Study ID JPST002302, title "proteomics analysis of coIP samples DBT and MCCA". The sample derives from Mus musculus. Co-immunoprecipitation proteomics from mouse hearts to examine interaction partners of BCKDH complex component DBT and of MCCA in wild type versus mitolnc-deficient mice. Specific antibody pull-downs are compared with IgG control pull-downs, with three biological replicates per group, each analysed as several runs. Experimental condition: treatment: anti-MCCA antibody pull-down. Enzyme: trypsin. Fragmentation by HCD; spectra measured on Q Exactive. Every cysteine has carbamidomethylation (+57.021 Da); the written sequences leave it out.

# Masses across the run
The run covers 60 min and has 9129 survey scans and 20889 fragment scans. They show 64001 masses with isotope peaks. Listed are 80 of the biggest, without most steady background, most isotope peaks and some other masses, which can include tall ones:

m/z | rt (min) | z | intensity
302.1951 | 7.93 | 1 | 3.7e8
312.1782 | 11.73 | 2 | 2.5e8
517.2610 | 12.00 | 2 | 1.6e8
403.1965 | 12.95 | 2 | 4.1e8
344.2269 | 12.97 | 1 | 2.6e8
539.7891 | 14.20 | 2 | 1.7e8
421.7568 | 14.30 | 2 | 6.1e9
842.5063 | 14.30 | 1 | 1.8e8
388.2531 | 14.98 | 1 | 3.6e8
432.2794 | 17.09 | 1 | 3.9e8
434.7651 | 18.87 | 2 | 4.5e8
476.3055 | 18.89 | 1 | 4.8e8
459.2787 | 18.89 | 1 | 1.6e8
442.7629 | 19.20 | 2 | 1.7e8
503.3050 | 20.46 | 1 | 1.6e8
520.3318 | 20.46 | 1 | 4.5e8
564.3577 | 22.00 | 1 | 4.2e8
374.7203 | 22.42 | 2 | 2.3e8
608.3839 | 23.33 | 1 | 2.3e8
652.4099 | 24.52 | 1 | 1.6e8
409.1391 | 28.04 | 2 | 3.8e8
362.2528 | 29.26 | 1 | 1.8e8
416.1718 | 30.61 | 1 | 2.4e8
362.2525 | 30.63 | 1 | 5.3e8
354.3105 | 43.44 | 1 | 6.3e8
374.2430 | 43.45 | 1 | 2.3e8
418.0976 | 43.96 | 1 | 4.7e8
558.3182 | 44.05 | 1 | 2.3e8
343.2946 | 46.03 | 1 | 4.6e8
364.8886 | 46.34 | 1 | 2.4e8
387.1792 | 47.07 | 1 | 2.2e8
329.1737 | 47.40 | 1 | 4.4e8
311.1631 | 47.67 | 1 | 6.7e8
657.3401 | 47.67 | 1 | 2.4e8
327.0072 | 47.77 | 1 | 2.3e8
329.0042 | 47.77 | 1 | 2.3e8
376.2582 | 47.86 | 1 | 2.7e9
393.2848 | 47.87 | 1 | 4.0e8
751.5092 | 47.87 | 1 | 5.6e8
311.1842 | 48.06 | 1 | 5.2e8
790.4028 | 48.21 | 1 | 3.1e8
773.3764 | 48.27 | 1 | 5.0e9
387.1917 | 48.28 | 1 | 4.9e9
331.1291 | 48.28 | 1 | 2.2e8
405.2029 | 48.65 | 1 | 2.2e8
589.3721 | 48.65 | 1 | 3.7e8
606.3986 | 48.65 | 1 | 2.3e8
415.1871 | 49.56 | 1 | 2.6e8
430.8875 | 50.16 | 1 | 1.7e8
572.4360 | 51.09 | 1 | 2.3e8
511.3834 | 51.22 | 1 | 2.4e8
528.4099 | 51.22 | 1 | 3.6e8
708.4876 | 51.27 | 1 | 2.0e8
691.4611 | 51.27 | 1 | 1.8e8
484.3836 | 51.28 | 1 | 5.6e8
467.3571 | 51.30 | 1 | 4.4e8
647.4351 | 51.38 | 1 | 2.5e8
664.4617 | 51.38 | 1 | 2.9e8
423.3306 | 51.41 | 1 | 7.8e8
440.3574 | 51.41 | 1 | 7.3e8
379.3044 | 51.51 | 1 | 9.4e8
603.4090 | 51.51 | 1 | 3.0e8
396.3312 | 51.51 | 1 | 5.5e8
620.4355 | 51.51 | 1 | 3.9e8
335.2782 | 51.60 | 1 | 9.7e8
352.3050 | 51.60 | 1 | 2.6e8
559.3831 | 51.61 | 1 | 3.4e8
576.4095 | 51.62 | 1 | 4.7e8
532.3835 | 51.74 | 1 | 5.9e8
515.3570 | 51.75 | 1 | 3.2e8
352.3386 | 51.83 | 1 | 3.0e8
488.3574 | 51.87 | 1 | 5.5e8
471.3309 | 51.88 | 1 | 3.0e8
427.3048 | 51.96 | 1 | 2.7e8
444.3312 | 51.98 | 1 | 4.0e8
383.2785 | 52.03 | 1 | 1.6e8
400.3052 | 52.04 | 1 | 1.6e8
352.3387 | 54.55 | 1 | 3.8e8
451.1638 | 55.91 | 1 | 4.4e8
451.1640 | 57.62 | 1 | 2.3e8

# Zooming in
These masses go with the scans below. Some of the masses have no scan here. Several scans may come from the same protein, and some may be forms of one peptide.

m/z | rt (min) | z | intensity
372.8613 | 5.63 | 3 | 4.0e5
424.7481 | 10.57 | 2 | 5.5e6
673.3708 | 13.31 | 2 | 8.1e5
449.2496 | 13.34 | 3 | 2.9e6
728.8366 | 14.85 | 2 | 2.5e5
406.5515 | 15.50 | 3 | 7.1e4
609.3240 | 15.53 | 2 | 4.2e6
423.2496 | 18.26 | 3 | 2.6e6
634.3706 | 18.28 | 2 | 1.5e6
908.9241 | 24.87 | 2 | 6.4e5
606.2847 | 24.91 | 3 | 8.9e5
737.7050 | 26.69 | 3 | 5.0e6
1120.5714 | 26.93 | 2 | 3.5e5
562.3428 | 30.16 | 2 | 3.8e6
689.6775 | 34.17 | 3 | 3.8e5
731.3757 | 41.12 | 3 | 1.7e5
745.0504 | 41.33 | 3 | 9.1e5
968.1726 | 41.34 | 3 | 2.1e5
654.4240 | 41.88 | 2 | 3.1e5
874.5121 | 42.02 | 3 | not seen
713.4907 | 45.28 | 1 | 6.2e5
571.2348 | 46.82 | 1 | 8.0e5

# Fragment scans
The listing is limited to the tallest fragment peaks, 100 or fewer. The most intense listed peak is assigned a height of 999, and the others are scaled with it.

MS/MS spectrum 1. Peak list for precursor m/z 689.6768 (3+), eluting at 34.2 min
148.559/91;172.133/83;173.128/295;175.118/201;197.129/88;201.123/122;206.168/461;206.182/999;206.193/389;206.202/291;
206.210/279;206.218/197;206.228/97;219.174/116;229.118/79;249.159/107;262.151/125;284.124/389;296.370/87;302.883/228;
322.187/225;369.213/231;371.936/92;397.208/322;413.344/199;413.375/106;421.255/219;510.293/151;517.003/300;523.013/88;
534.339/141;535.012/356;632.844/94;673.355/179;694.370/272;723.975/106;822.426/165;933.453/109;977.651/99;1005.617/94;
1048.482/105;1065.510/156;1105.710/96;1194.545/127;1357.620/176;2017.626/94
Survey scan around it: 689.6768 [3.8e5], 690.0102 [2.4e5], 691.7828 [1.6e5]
Putative peptide: SLPADILYEDQQCLVFR
Assignment confidence: 0.99
Source protein: Adenosine 5'-monophosphoramidase HINT2 (Hint2, Q9D0S9)
Peaks accounted for: internal PAD (284.124); internal LPAD (397.208); a2 (173.128); y5 (694.370); b4 (369.213); y2 (322.187); y3 (421.255); y1 (175.118); internal PADILY (673.355); y10 (1357.620); y6 (822.426); y8 (1065.510); internal PADIL (510.293); y4 (534.339); y9 (1194.545); b2 (201.123); y7-NH3 (933.453); y8-NH3 (1048.482)

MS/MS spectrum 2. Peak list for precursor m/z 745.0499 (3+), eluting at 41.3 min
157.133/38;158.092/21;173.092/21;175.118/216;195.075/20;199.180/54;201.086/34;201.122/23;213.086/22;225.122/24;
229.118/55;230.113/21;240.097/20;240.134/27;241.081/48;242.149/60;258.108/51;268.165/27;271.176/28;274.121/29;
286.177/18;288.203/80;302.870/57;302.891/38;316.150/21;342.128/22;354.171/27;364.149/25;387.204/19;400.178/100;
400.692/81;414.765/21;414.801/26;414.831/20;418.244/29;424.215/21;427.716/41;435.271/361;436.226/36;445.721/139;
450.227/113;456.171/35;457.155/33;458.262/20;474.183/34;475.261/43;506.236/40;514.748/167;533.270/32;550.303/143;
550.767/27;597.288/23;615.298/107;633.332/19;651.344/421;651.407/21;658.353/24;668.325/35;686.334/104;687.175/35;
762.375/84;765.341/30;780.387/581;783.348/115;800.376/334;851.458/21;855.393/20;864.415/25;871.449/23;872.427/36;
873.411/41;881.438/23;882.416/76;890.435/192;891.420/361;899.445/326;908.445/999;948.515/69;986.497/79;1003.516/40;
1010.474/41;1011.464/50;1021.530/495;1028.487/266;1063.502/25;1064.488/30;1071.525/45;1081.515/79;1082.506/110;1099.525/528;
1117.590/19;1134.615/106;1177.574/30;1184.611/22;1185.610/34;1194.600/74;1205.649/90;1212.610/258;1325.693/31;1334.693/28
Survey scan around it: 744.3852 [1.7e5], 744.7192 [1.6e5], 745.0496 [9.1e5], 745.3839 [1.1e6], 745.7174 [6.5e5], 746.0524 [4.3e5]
Putative peptide: (+42.01)-KSDLEANVEALIQETDFLR
Assignment confidence: 0.85
Competing matches: none of these - 0.15
Peaks accounted for: y7 (908.445); y6 (780.387); b10 (1099.525); y8 (1021.530); y5 (651.344); y3 (435.271); y7-NH3 (891.420); b7 (800.376); b8 (899.445); b9 (1028.487); b11 (1212.610); y1 (175.118); y7-H2O (890.435); b9++ (514.748); y4 (550.303); y7-H2O++ (445.721); b7-NH3 (783.348); b8++ (450.227); b10-NH3 (1082.506); b5 (615.298); y9 (1134.615); b6 (686.334); y10 (1205.649); y6-H2O (762.375); b7++ (400.692); y2 (288.203); b10-H2O (1081.515); b8-NH3 (882.416); b11-H2O (1194.600); internal IQ (242.149); internal DL (229.118); internal QE (258.108); b9-NH3 (1011.464); a10 (1071.525); b9-H2O (1010.474); b9-NH3++ (506.236); y8-H2O (1003.516); b6-H2O (668.325); internal QETD (474.183); internal EA (201.086); y4-NH3 (533.270); b12 (1325.693); y3-NH3 (418.244); y11 (1334.693); y2-NH3 (271.176); b2-H2O (240.134); internal TDF (364.149); b5-H2O (597.288); b8-H2O (881.438); internal DL-CO (201.122); a8 (871.449); a11 (1184.611); y1-NH3 (158.092); internal QE-CO (230.113); internal EA-CO (173.092); internal SDL (316.150); internal QE-H2O (240.097); y9-NH3 (1117.590); y5-H2O (633.332)

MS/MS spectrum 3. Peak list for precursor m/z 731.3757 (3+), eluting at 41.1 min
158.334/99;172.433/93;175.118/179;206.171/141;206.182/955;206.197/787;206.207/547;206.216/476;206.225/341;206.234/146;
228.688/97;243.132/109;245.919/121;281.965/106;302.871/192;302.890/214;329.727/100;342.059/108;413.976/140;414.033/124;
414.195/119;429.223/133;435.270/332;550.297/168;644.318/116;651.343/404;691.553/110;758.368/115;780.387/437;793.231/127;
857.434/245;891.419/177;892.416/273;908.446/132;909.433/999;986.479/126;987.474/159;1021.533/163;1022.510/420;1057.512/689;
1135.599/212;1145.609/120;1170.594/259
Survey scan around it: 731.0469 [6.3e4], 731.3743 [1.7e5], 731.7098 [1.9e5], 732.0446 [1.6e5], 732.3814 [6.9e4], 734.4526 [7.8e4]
Against scan 2, this peptide measures about 41.02 Da lighter. Shared peaks include that scan's y1, y3, y4, y5 and y6.
Putative peptide: KSDLEANVEALIQ(+0.98)ETDFLR
Assignment confidence: 0.95
Peaks accounted for: y7 (909.433); b10 (1057.512); y6 (780.387); y8 (1022.510); y5 (651.343); y3 (435.270); b11 (1170.594); b8 (857.434); y9 (1135.599); y1 (175.118); y7-H2O (891.419); y4 (550.297); b8++ (429.223); b9 (986.479); internal EANV (414.195); b6 (644.318); b7 (758.368); internal LE (243.132)

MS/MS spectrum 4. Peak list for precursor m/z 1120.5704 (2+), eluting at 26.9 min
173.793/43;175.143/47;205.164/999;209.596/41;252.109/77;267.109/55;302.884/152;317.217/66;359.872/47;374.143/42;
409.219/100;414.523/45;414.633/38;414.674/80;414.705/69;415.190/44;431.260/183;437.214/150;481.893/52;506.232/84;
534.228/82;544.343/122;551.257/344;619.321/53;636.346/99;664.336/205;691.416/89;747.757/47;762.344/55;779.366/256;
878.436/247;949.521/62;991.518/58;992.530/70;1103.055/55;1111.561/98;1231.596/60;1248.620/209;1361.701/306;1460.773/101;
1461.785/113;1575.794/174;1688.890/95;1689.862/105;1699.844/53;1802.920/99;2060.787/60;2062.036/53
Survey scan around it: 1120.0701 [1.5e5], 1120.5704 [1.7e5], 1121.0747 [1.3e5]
Putative peptide: NKDGHINVQELGDVM(+15.99)KQLGK picked at isotope +1
Assignment confidence: 0.50
Competing matches: NKDGHIN(+0.98)VQELGDVM(+15.99)KQLGK - 0.25; NKDGHINVQ(+0.98)ELGDVM(+15.99)KQLGK - 0.10; none of these - 0.15
Source protein: Calm5 protein (Calm5, B9EI00)
Peaks accounted for (best match): y12 (1361.701); b7 (779.366); b8 (878.436); b11 (1248.620); y13 isotope (1461.785); y13 (1460.773); prec-NH3++ (1111.561); b5-H2O (534.228); y9 isotope (992.530); y3 (317.217); b11-NH3 (1231.596); y9 (991.518); b7-NH3 (762.344); b4 (415.190)

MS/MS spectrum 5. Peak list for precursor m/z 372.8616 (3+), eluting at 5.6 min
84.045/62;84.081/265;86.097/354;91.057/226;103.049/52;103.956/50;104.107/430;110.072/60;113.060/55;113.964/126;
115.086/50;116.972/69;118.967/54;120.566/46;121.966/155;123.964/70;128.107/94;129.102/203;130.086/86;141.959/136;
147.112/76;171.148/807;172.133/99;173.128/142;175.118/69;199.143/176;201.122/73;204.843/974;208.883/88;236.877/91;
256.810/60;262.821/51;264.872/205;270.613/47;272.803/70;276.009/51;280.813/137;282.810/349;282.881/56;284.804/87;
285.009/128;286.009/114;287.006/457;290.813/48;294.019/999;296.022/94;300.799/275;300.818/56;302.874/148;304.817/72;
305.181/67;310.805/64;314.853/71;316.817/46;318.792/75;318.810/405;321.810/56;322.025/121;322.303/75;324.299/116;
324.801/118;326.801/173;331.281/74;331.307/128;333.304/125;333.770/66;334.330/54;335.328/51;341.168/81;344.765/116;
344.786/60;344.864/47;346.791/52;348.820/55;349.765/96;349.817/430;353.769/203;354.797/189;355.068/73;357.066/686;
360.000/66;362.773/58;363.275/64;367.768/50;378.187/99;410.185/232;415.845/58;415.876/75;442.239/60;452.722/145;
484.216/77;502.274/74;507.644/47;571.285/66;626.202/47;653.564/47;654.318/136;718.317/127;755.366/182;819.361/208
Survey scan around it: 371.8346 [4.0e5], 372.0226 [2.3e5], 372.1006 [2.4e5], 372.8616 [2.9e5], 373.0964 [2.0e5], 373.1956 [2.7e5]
Putative peptide: VVVTM(+15.99)EHSAK
Assignment confidence: 0.90
Source protein: Succinyl-CoA:3-ketoacid coenzyme A transferase 1, mitochondrial (Oxct1, Q9D0K2)
Peaks accounted for: a2 (171.148); imm. K-NH3 (84.081); y7++ (410.185); y7 (819.361); y1-H2O (129.102); y7-CH4SO (755.366); b2 (199.143); y6-CH4SO (654.318); y6 (718.317); y7-CH4SO++ (378.187); y1-NH3 (130.086); y1 (147.112); y2-NH3 (201.122); y3 (305.181); y5 (571.285); imm. E-H2O (84.045); y4 (442.239); imm. H (110.072)

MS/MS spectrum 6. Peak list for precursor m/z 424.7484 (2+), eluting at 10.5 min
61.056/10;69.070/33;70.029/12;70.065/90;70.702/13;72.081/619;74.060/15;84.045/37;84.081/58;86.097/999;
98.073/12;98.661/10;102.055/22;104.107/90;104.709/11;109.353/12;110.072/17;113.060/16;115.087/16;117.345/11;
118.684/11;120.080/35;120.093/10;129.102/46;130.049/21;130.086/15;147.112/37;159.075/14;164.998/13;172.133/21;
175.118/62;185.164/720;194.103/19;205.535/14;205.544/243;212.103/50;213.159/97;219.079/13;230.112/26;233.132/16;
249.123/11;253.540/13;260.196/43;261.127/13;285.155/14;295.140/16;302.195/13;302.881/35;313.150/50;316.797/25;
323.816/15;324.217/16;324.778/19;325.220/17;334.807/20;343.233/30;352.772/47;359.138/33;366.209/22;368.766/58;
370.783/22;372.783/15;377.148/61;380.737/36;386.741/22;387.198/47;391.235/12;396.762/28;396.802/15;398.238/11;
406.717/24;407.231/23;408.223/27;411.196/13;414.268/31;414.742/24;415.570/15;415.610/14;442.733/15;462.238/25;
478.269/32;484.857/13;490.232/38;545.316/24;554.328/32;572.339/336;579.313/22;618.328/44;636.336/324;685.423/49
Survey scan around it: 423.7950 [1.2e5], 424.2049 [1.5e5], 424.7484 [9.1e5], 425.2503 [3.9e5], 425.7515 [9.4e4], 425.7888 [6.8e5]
Putative peptide: VIGTAM(+15.99)IK
Assignment confidence: 0.99
Source protein: Small ribosomal subunit protein uS17m (Mrps17, Q9CQE3)
Peaks accounted for: imm. L/I (86.097); a2 (185.164); imm. V (72.081); y6-CH4SO (572.339); y6 (636.336); b2 (213.159); internal GTAM(+15.99) (377.148); imm. K-NH3 (84.081); internal GTA-H2O (212.103); y7-CH4SO (685.423); y1-H2O (129.102); y6-H2O (618.328); y2 (260.196); y1 (147.112); y4 (478.269); y4-CH4SO (414.268); y3-CH4SO (343.233); internal GTA (230.112); y3 (407.231); y7-H2O++ (366.209); y5 (579.313); internal M(+15.99)I-CO (233.132); y1-NH3 (130.086); imm. T (74.060); internal GT (159.075); internal AM(+15.99) (219.079); internal M(+15.99)I (261.127)

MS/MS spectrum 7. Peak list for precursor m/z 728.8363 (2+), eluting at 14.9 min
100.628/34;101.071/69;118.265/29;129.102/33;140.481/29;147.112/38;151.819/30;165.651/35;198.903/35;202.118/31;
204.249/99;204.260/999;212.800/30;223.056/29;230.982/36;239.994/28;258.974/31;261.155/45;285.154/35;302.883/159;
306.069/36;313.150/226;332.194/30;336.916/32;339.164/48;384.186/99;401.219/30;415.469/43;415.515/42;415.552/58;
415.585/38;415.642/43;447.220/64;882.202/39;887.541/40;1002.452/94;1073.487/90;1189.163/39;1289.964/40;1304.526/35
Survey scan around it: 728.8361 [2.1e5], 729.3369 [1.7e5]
Putative peptide: TGQAPGFSYTDANK
Assignment confidence: 0.55
Competing matches: TGQPAGFSYTDANK - 0.20; none of these - 0.25
Source protein: Cytochrome c, testis-specific (Cyct, P00015), if the peptide is right
Peaks accounted for (best match): y9 (1002.452); imm. Q (101.071); y4 (447.220); y2 (261.155); y1 (147.112); y1-H2O (129.102); y3 (332.194)

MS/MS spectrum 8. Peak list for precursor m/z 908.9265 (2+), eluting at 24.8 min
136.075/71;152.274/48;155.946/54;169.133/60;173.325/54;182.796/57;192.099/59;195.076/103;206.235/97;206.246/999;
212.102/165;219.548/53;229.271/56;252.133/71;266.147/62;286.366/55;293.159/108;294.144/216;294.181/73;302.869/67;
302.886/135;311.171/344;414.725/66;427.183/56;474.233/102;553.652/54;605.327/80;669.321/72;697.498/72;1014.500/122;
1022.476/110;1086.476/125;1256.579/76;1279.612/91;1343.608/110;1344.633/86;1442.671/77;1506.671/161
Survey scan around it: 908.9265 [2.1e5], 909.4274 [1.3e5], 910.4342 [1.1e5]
Putative peptide: NPVYSAVSNTDLM(+15.99)DFK
Assignment confidence: 0.90
Source protein: Natriuretic peptides A (Nppa, P05125)
Peaks accounted for: b3 (311.171); b3-NH3 (294.144); b2 (212.102); y13 (1506.671); y9 (1086.476); y12 (1343.608); y9-CH4SO (1022.476); b3-H2O (293.159); b2-NH3 (195.076); b4 (474.233); y12-CH4SO (1279.612); b13-CH4SO (1344.633); y5-CH4SO (605.327); y13-CH4SO (1442.671); y11 (1256.579); y2 (294.181); y5 (669.321); imm. Y (136.075)

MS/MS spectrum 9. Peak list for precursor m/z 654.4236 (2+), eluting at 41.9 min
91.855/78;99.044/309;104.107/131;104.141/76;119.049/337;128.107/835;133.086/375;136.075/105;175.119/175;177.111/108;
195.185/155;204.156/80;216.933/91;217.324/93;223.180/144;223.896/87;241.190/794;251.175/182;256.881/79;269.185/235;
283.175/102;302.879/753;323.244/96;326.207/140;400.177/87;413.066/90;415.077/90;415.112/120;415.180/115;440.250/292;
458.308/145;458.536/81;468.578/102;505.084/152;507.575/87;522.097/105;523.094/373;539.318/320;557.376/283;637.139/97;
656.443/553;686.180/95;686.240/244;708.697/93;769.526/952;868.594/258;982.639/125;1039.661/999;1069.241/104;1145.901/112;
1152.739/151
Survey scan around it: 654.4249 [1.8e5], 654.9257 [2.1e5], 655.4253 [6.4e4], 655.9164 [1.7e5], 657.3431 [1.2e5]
Putative peptide: (+42.01)-LLGNVLVVVLAR
Assignment confidence: 0.85
Competing matches: none of these - 0.15
Source protein: Hemoglobin fetal subunit beta (P02081, Bos taurus) (or a close relative), a common contaminant
Peaks accounted for: y10 (1039.661); y7 (769.526); a1 (128.107); a2 (241.190); y6 (656.443); b5 (539.318); b4 (440.250); y5 (557.376); y8 (868.594); b2 (269.185); b2-H2O (251.175); y1 (175.119); y11 (1152.739); y4 (458.308); b3 (326.207); y9 (982.639)

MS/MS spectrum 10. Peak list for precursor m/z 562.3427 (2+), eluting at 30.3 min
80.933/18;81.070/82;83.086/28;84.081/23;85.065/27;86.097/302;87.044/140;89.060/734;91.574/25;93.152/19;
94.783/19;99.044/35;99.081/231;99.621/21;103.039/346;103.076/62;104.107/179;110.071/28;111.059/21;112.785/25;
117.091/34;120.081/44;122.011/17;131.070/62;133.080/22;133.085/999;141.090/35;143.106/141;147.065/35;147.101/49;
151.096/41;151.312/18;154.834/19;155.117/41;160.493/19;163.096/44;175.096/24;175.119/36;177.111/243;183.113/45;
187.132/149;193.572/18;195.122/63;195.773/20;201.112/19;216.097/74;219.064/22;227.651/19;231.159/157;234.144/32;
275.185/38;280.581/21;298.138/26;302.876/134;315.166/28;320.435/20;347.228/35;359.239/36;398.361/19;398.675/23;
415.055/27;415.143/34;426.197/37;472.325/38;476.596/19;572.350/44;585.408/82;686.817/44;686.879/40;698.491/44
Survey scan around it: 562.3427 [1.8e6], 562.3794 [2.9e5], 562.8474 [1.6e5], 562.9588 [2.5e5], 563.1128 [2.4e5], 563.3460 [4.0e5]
Putative peptide: (+26.02)-VGDQILLAIR
Assignment confidence: 0.40
Competing matches: none of these - 0.60
Source protein: Large ribosomal subunit protein uL14m (Mrpl14, Q9D1I6), if the peptide is right
Peaks accounted for: imm. L/I (86.097); y5 (585.408); b2 (183.113); y6 (698.491); a2 (155.117); y4 (472.325); b4 (426.197); y3 (359.239); y1 (175.119); b3 (298.138)

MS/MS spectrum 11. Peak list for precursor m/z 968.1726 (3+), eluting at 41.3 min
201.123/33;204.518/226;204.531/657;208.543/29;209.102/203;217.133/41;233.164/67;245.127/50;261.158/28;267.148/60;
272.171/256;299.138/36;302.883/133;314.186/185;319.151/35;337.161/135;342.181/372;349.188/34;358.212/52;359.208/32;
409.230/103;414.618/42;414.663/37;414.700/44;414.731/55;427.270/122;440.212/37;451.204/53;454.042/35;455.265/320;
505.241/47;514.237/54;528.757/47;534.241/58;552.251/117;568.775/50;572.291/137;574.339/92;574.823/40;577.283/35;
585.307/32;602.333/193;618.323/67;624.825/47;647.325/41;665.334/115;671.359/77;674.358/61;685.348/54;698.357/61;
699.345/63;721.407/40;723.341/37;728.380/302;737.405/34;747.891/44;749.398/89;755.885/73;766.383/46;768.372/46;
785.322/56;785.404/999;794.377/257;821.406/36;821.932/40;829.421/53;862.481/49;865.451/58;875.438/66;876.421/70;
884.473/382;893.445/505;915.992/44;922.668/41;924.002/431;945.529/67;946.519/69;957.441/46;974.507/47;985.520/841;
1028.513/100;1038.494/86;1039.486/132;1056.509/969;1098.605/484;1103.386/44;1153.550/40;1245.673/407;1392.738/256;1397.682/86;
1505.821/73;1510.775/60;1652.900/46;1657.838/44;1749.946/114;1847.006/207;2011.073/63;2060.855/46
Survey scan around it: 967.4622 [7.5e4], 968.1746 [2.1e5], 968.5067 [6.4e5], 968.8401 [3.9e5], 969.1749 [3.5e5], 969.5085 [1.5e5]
Putative peptide: AHQNTLEVYPPFLFFLTVGGVYHPR
Assignment confidence: 0.99
Source protein: Glutathione S-transferase 3, mitochondrial (Mgst3, Q9CPU4)
Peaks accounted for: y7 (785.404); b9 (1056.509); y9 (985.520); b8 (893.445); y10 (1098.605); y16++ (924.002); y11 (1245.673); y8 (884.473); internal PPF (342.181); internal PPFL (455.265); y6 (728.380); b7 (794.377); y12 (1392.738); y2 (272.171); y16 (1847.006); b2 (209.102); internal PPFLF (602.333); y4 (572.291); b3 (337.161); b9-NH3 (1039.486); b5 (552.251); b6 (665.334); y15 (1749.946); y3 (409.230); a9 (1028.513); internal PPFLFF (749.398); b9-H2O (1038.494); b12 (1397.682); y5 (671.359); b13++ (755.885); y13 (1505.821); b8-NH3 (876.421); internal FL-CO (233.164); b8-H2O (875.438); b12++ (699.345); b13 (1510.775); a8 (865.451); b5-H2O (534.241); b4 (451.204); b14++ (829.421); internal PFL (358.212); internal PF (245.127); b10-NH3++ (568.775); b9++ (528.757); internal YPPF (505.241); a7 (766.383); y7-NH3 (768.372); y14 (1652.900); b14 (1657.838); b6-H2O (647.325); internal PF-CO (217.133); b10++ (577.283); b3-H2O (319.151); internal TV (201.123); internal FL (261.158)

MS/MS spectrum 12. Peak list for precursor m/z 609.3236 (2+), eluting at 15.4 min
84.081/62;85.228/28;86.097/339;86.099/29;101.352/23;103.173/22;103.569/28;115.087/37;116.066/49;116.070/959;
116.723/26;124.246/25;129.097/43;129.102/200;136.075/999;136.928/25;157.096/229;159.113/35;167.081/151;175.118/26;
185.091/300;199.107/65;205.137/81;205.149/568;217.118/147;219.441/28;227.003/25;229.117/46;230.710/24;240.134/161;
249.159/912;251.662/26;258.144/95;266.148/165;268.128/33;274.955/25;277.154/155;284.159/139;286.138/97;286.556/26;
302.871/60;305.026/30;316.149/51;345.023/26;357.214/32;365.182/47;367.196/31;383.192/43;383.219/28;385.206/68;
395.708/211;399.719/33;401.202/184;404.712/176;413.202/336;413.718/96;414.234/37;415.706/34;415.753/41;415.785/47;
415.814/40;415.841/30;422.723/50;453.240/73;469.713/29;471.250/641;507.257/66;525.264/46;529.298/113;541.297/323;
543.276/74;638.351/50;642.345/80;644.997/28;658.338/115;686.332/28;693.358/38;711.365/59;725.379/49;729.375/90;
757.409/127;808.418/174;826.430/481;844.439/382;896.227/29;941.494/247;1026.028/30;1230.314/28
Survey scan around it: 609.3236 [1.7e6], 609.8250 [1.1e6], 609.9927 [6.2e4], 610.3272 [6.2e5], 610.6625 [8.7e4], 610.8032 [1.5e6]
Putative peptide: LYPSVEKPSTP
Assignment confidence: 0.99
Source protein: Mitochondrial fission process protein 1 (Mtfp1, Q9CRB8)
Peaks accounted for: imm. Y (136.075); y1 (116.070); a2 (249.159); y9++ (471.250); y8-H2O (826.430); y8 (844.439); imm. L/I (86.097); internal PSVE (413.202); internal PSVEK (541.297); internal PS (185.091); y9 (941.494); internal PS-CO (157.096); y4 (401.202); internal PSV-H2O (266.148); internal EK-H2O (240.134); b2 (277.154); internal PS-H2O (167.081); y2 (217.118); internal PSV (284.159); y7 (757.409); y6 (658.338); y5 (529.298); y3-H2O (286.138); y8-H2O++ (413.718); internal EK (258.144); b10-NH3++ (543.276); y2-H2O (199.107); imm. K-NH3 (84.081); internal SVE (316.149); internal PSVEKP (638.351); y8++ (422.723); internal VE (229.117); y4-H2O (383.192); internal KPST (414.234); internal VEK (357.214)

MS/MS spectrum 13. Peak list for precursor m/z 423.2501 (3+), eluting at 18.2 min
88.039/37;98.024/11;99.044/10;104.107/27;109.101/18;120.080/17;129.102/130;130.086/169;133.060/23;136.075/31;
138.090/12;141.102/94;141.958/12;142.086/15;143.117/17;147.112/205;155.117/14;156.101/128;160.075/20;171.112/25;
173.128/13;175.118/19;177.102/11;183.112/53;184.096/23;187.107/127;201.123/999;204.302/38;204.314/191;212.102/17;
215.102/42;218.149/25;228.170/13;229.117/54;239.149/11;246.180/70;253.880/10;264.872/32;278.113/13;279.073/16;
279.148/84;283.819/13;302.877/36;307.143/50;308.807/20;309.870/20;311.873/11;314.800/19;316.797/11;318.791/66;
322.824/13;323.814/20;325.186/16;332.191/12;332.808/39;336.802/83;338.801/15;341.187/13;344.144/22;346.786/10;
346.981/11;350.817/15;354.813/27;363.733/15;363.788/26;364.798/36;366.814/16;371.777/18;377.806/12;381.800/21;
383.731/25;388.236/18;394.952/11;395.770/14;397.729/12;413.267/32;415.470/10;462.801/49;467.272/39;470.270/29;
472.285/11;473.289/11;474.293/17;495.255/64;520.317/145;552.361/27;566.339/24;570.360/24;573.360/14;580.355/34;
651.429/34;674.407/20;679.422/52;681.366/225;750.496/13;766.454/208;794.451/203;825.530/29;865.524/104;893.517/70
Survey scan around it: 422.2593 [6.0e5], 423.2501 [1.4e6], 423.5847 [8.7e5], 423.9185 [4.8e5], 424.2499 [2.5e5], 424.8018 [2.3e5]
Putative peptide: DIDVVRPNIVK
Assignment confidence: 0.99
Source protein: Small ribosomal subunit protein bS6m (Mrps6, P58064)
Peaks accounted for: a2 (201.123); y1 (147.112); y1-NH3 (130.086); y9++ (520.317); y1-H2O (129.102); internal DV-CO (187.107); y2 (246.180); b2 (229.117); y8++ (462.801); internal DV (215.102); internal VRPN (467.272); a1 (88.039); y7++ (413.267); internal DVVR (470.270); y7 (825.530); y5 (570.360); b3 (344.144); internal PN (212.102); internal PNI (325.186); y6++ (363.733); y2-H2O (228.170)

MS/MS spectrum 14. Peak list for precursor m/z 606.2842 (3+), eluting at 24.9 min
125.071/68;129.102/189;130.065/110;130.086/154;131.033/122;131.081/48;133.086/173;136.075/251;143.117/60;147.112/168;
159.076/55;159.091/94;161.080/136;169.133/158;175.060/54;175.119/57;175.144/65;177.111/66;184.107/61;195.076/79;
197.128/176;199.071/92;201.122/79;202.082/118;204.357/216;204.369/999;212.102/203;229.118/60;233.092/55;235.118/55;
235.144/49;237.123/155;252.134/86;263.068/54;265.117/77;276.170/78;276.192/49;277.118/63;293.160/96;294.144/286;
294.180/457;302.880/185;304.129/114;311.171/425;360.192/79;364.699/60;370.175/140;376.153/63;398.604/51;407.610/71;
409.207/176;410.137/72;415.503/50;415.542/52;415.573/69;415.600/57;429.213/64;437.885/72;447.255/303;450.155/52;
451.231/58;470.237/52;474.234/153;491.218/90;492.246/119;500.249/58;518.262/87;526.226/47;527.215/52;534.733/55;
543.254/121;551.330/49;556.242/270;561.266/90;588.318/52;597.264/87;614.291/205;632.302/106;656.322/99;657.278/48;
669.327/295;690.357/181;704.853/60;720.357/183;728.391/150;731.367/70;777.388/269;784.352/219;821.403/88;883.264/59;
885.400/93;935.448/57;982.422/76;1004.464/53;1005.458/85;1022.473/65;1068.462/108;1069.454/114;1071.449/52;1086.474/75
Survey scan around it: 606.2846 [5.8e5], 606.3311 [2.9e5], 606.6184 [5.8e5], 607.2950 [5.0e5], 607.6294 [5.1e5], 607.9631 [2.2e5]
Same neutral mass as scan 8, at another charge and at about the same time. Recurring here: that scan's b2, b3, b4, y2, y5 and y9.
Putative peptide: NPVYSAVSNTDLM(+15.99)DFK
Assignment confidence: 0.99
Source protein: Natriuretic peptides A (Nppa, P05125)
Peaks accounted for: y2 (294.180); b3 (311.171); y5 (669.327); b3-NH3 (294.144); y4 (556.242); imm. Y (136.075); y6 (784.352); b6-H2O (614.291); b2 (212.102); y1-H2O (129.102); y6-CH4SO (720.357); y3 (409.207); y1 (147.112); y1-NH3 (130.086); b4 (474.234); b5-H2O (543.254); y4-CH4SO (492.246); y9-NH3 (1069.454); y9-H2O (1068.462); b6 (632.302); b3-H2O (293.160); y7 (885.400); b5 (561.266); y8-H2O++ (491.218); y7-CH4SO (821.403); internal PVYSA (518.262); internal PVY (360.192); b2-NH3 (195.076); y2-H2O (276.170); y8-NH3 (982.422); y9 (1086.474); internal M(+15.99)DF (410.137); b7 (731.367); y9-CH4SO (1022.473); internal DLM(+15.99) (376.153); a2 (184.107); y8-CH4SO (935.448); y9-H2O++ (534.733)

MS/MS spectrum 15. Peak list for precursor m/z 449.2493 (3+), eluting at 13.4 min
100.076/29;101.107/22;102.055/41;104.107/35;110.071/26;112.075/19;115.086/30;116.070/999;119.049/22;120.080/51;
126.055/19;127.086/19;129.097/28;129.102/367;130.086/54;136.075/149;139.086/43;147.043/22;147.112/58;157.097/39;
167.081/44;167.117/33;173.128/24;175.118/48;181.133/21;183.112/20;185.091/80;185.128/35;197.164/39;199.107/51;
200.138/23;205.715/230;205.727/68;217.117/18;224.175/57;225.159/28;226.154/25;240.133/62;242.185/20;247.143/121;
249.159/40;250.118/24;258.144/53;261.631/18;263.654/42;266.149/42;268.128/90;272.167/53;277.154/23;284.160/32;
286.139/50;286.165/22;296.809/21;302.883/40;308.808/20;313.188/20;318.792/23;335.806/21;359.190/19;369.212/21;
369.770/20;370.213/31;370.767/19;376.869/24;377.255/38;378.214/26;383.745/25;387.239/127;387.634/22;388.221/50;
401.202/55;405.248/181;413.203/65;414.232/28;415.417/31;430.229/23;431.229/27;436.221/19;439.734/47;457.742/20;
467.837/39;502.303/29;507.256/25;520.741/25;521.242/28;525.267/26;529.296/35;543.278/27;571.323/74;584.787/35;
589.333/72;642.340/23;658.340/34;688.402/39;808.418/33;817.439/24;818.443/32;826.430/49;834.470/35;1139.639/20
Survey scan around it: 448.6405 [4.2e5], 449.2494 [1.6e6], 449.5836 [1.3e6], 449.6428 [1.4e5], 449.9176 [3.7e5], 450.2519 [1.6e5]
Relative to scan 12, this peptide measures about 128.09 Da heavier. The peaks in common include scan 12's y1, y2, y4, y5 and y6. Shifted by that mass: scan 12's b2 to 405.248 (b3 here).
Putative peptide: KLYPSVEKPSTP
Assignment confidence: 0.99
Source protein: Mitochondrial fission process protein 1 (Mtfp1, Q9CRB8)
Peaks accounted for: y1 (116.070); b3 (405.248); imm. Y (136.075); b3-H2O (387.239); internal PS (185.091); b5-H2O (571.323); b5 (589.333); internal PSVE (413.203); internal EK-H2O (240.133); b2-H2O (224.175); y4 (401.202); internal EK (258.144); y2-H2O (199.107); y3-H2O (286.139); b3-NH3 (388.221); y8-H2O (826.430); internal PS-H2O (167.081); internal PSV-H2O (266.149); imm. E (102.055); internal LY-CO (249.159); internal PS-CO (157.097); b6 (688.402); a3 (377.255); y5 (529.296); y6 (658.340); internal PSV (284.160); b4 (502.303); b2-NH3 (225.159); internal KPST (414.232); internal KP (226.154); b7 (817.439); internal LY (277.154); b5-H2O++ (286.165); a1 (101.107); b2 (242.185); internal KPS (313.188); y2 (217.117)

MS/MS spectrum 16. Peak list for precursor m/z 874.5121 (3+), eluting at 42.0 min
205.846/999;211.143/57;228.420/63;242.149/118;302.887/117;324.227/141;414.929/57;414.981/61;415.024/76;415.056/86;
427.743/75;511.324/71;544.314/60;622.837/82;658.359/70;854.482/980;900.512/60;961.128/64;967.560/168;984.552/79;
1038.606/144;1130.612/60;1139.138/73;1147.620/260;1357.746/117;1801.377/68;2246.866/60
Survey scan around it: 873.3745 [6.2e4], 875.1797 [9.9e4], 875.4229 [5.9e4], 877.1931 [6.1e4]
Putative peptide: GALVGLVM(+15.99)GGLYPILLAIPVNGGLAAR
Assignment confidence: 0.90
Source protein: Transmembrane protein 126A (Tmem126a, Q9D8Y1)
Peaks accounted for: y9 (854.482); b12 (1147.620); y10 (967.560); y11 (1038.606); internal PIL (324.227); b3 (242.149); b14 (1357.746); b11 (984.552); y9++ (427.743); b6 (511.324); y7 (658.359); y6 (544.314); internal PI (211.143)

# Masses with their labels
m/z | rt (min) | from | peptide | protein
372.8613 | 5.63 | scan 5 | VVVTM(+15.99)EHSAK | Oxct1
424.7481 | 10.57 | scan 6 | VIGTAM(+15.99)IK | Mrps17
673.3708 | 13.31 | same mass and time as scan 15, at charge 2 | KLYPSVEKPSTP | Mtfp1
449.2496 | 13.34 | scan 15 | KLYPSVEKPSTP | Mtfp1
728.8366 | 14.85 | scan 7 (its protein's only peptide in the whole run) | TGQAPGFSYTDANK (uncertain) | Cyct, if the peptide is right (rests on one peptide)
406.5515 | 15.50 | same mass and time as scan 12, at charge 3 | LYPSVEKPSTP | Mtfp1
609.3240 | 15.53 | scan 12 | LYPSVEKPSTP | Mtfp1
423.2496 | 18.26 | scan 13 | DIDVVRPNIVK | Mrps6
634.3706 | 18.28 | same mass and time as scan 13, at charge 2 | DIDVVRPNIVK | Mrps6
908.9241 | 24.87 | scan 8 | NPVYSAVSNTDLM(+15.99)DFK | Nppa
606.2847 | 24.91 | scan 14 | NPVYSAVSNTDLM(+15.99)DFK | Nppa
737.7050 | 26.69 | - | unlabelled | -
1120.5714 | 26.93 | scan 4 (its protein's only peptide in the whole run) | NKDGHINVQELGDVM(+15.99)KQLGK picked at isotope +1 (modification uncertain) | Calm5 (rests on one peptide)
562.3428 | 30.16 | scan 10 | (+26.02)-VGDQILLAIR (only a guess) | Mrpl14, if the peptide is right
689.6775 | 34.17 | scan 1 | SLPADILYEDQQCLVFR | Hint2
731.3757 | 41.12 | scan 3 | KSDLEANVEALIQ(+0.98)ETDFLR | -
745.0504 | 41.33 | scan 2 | (+42.01)-KSDLEANVEALIQETDFLR | -
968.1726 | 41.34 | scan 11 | AHQNTLEVYPPFLFFLTVGGVYHPR | Mgst3
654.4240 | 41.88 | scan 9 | (+42.01)-LLGNVLVVVLAR | Hemoglobin fetal subunit beta (P02081) of Bos taurus (or a close relative), a contaminant
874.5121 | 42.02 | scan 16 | GALVGLVM(+15.99)GGLYPILLAIPVNGGLAAR | Tmem126a
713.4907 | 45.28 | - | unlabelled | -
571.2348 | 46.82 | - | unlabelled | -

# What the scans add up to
- Scans 12 and 15: 2 peptides of Mitochondrial fission process protein 1 (Mtfp1, Q9CRB8). These scans cover residues 155-166 of its 166 residues.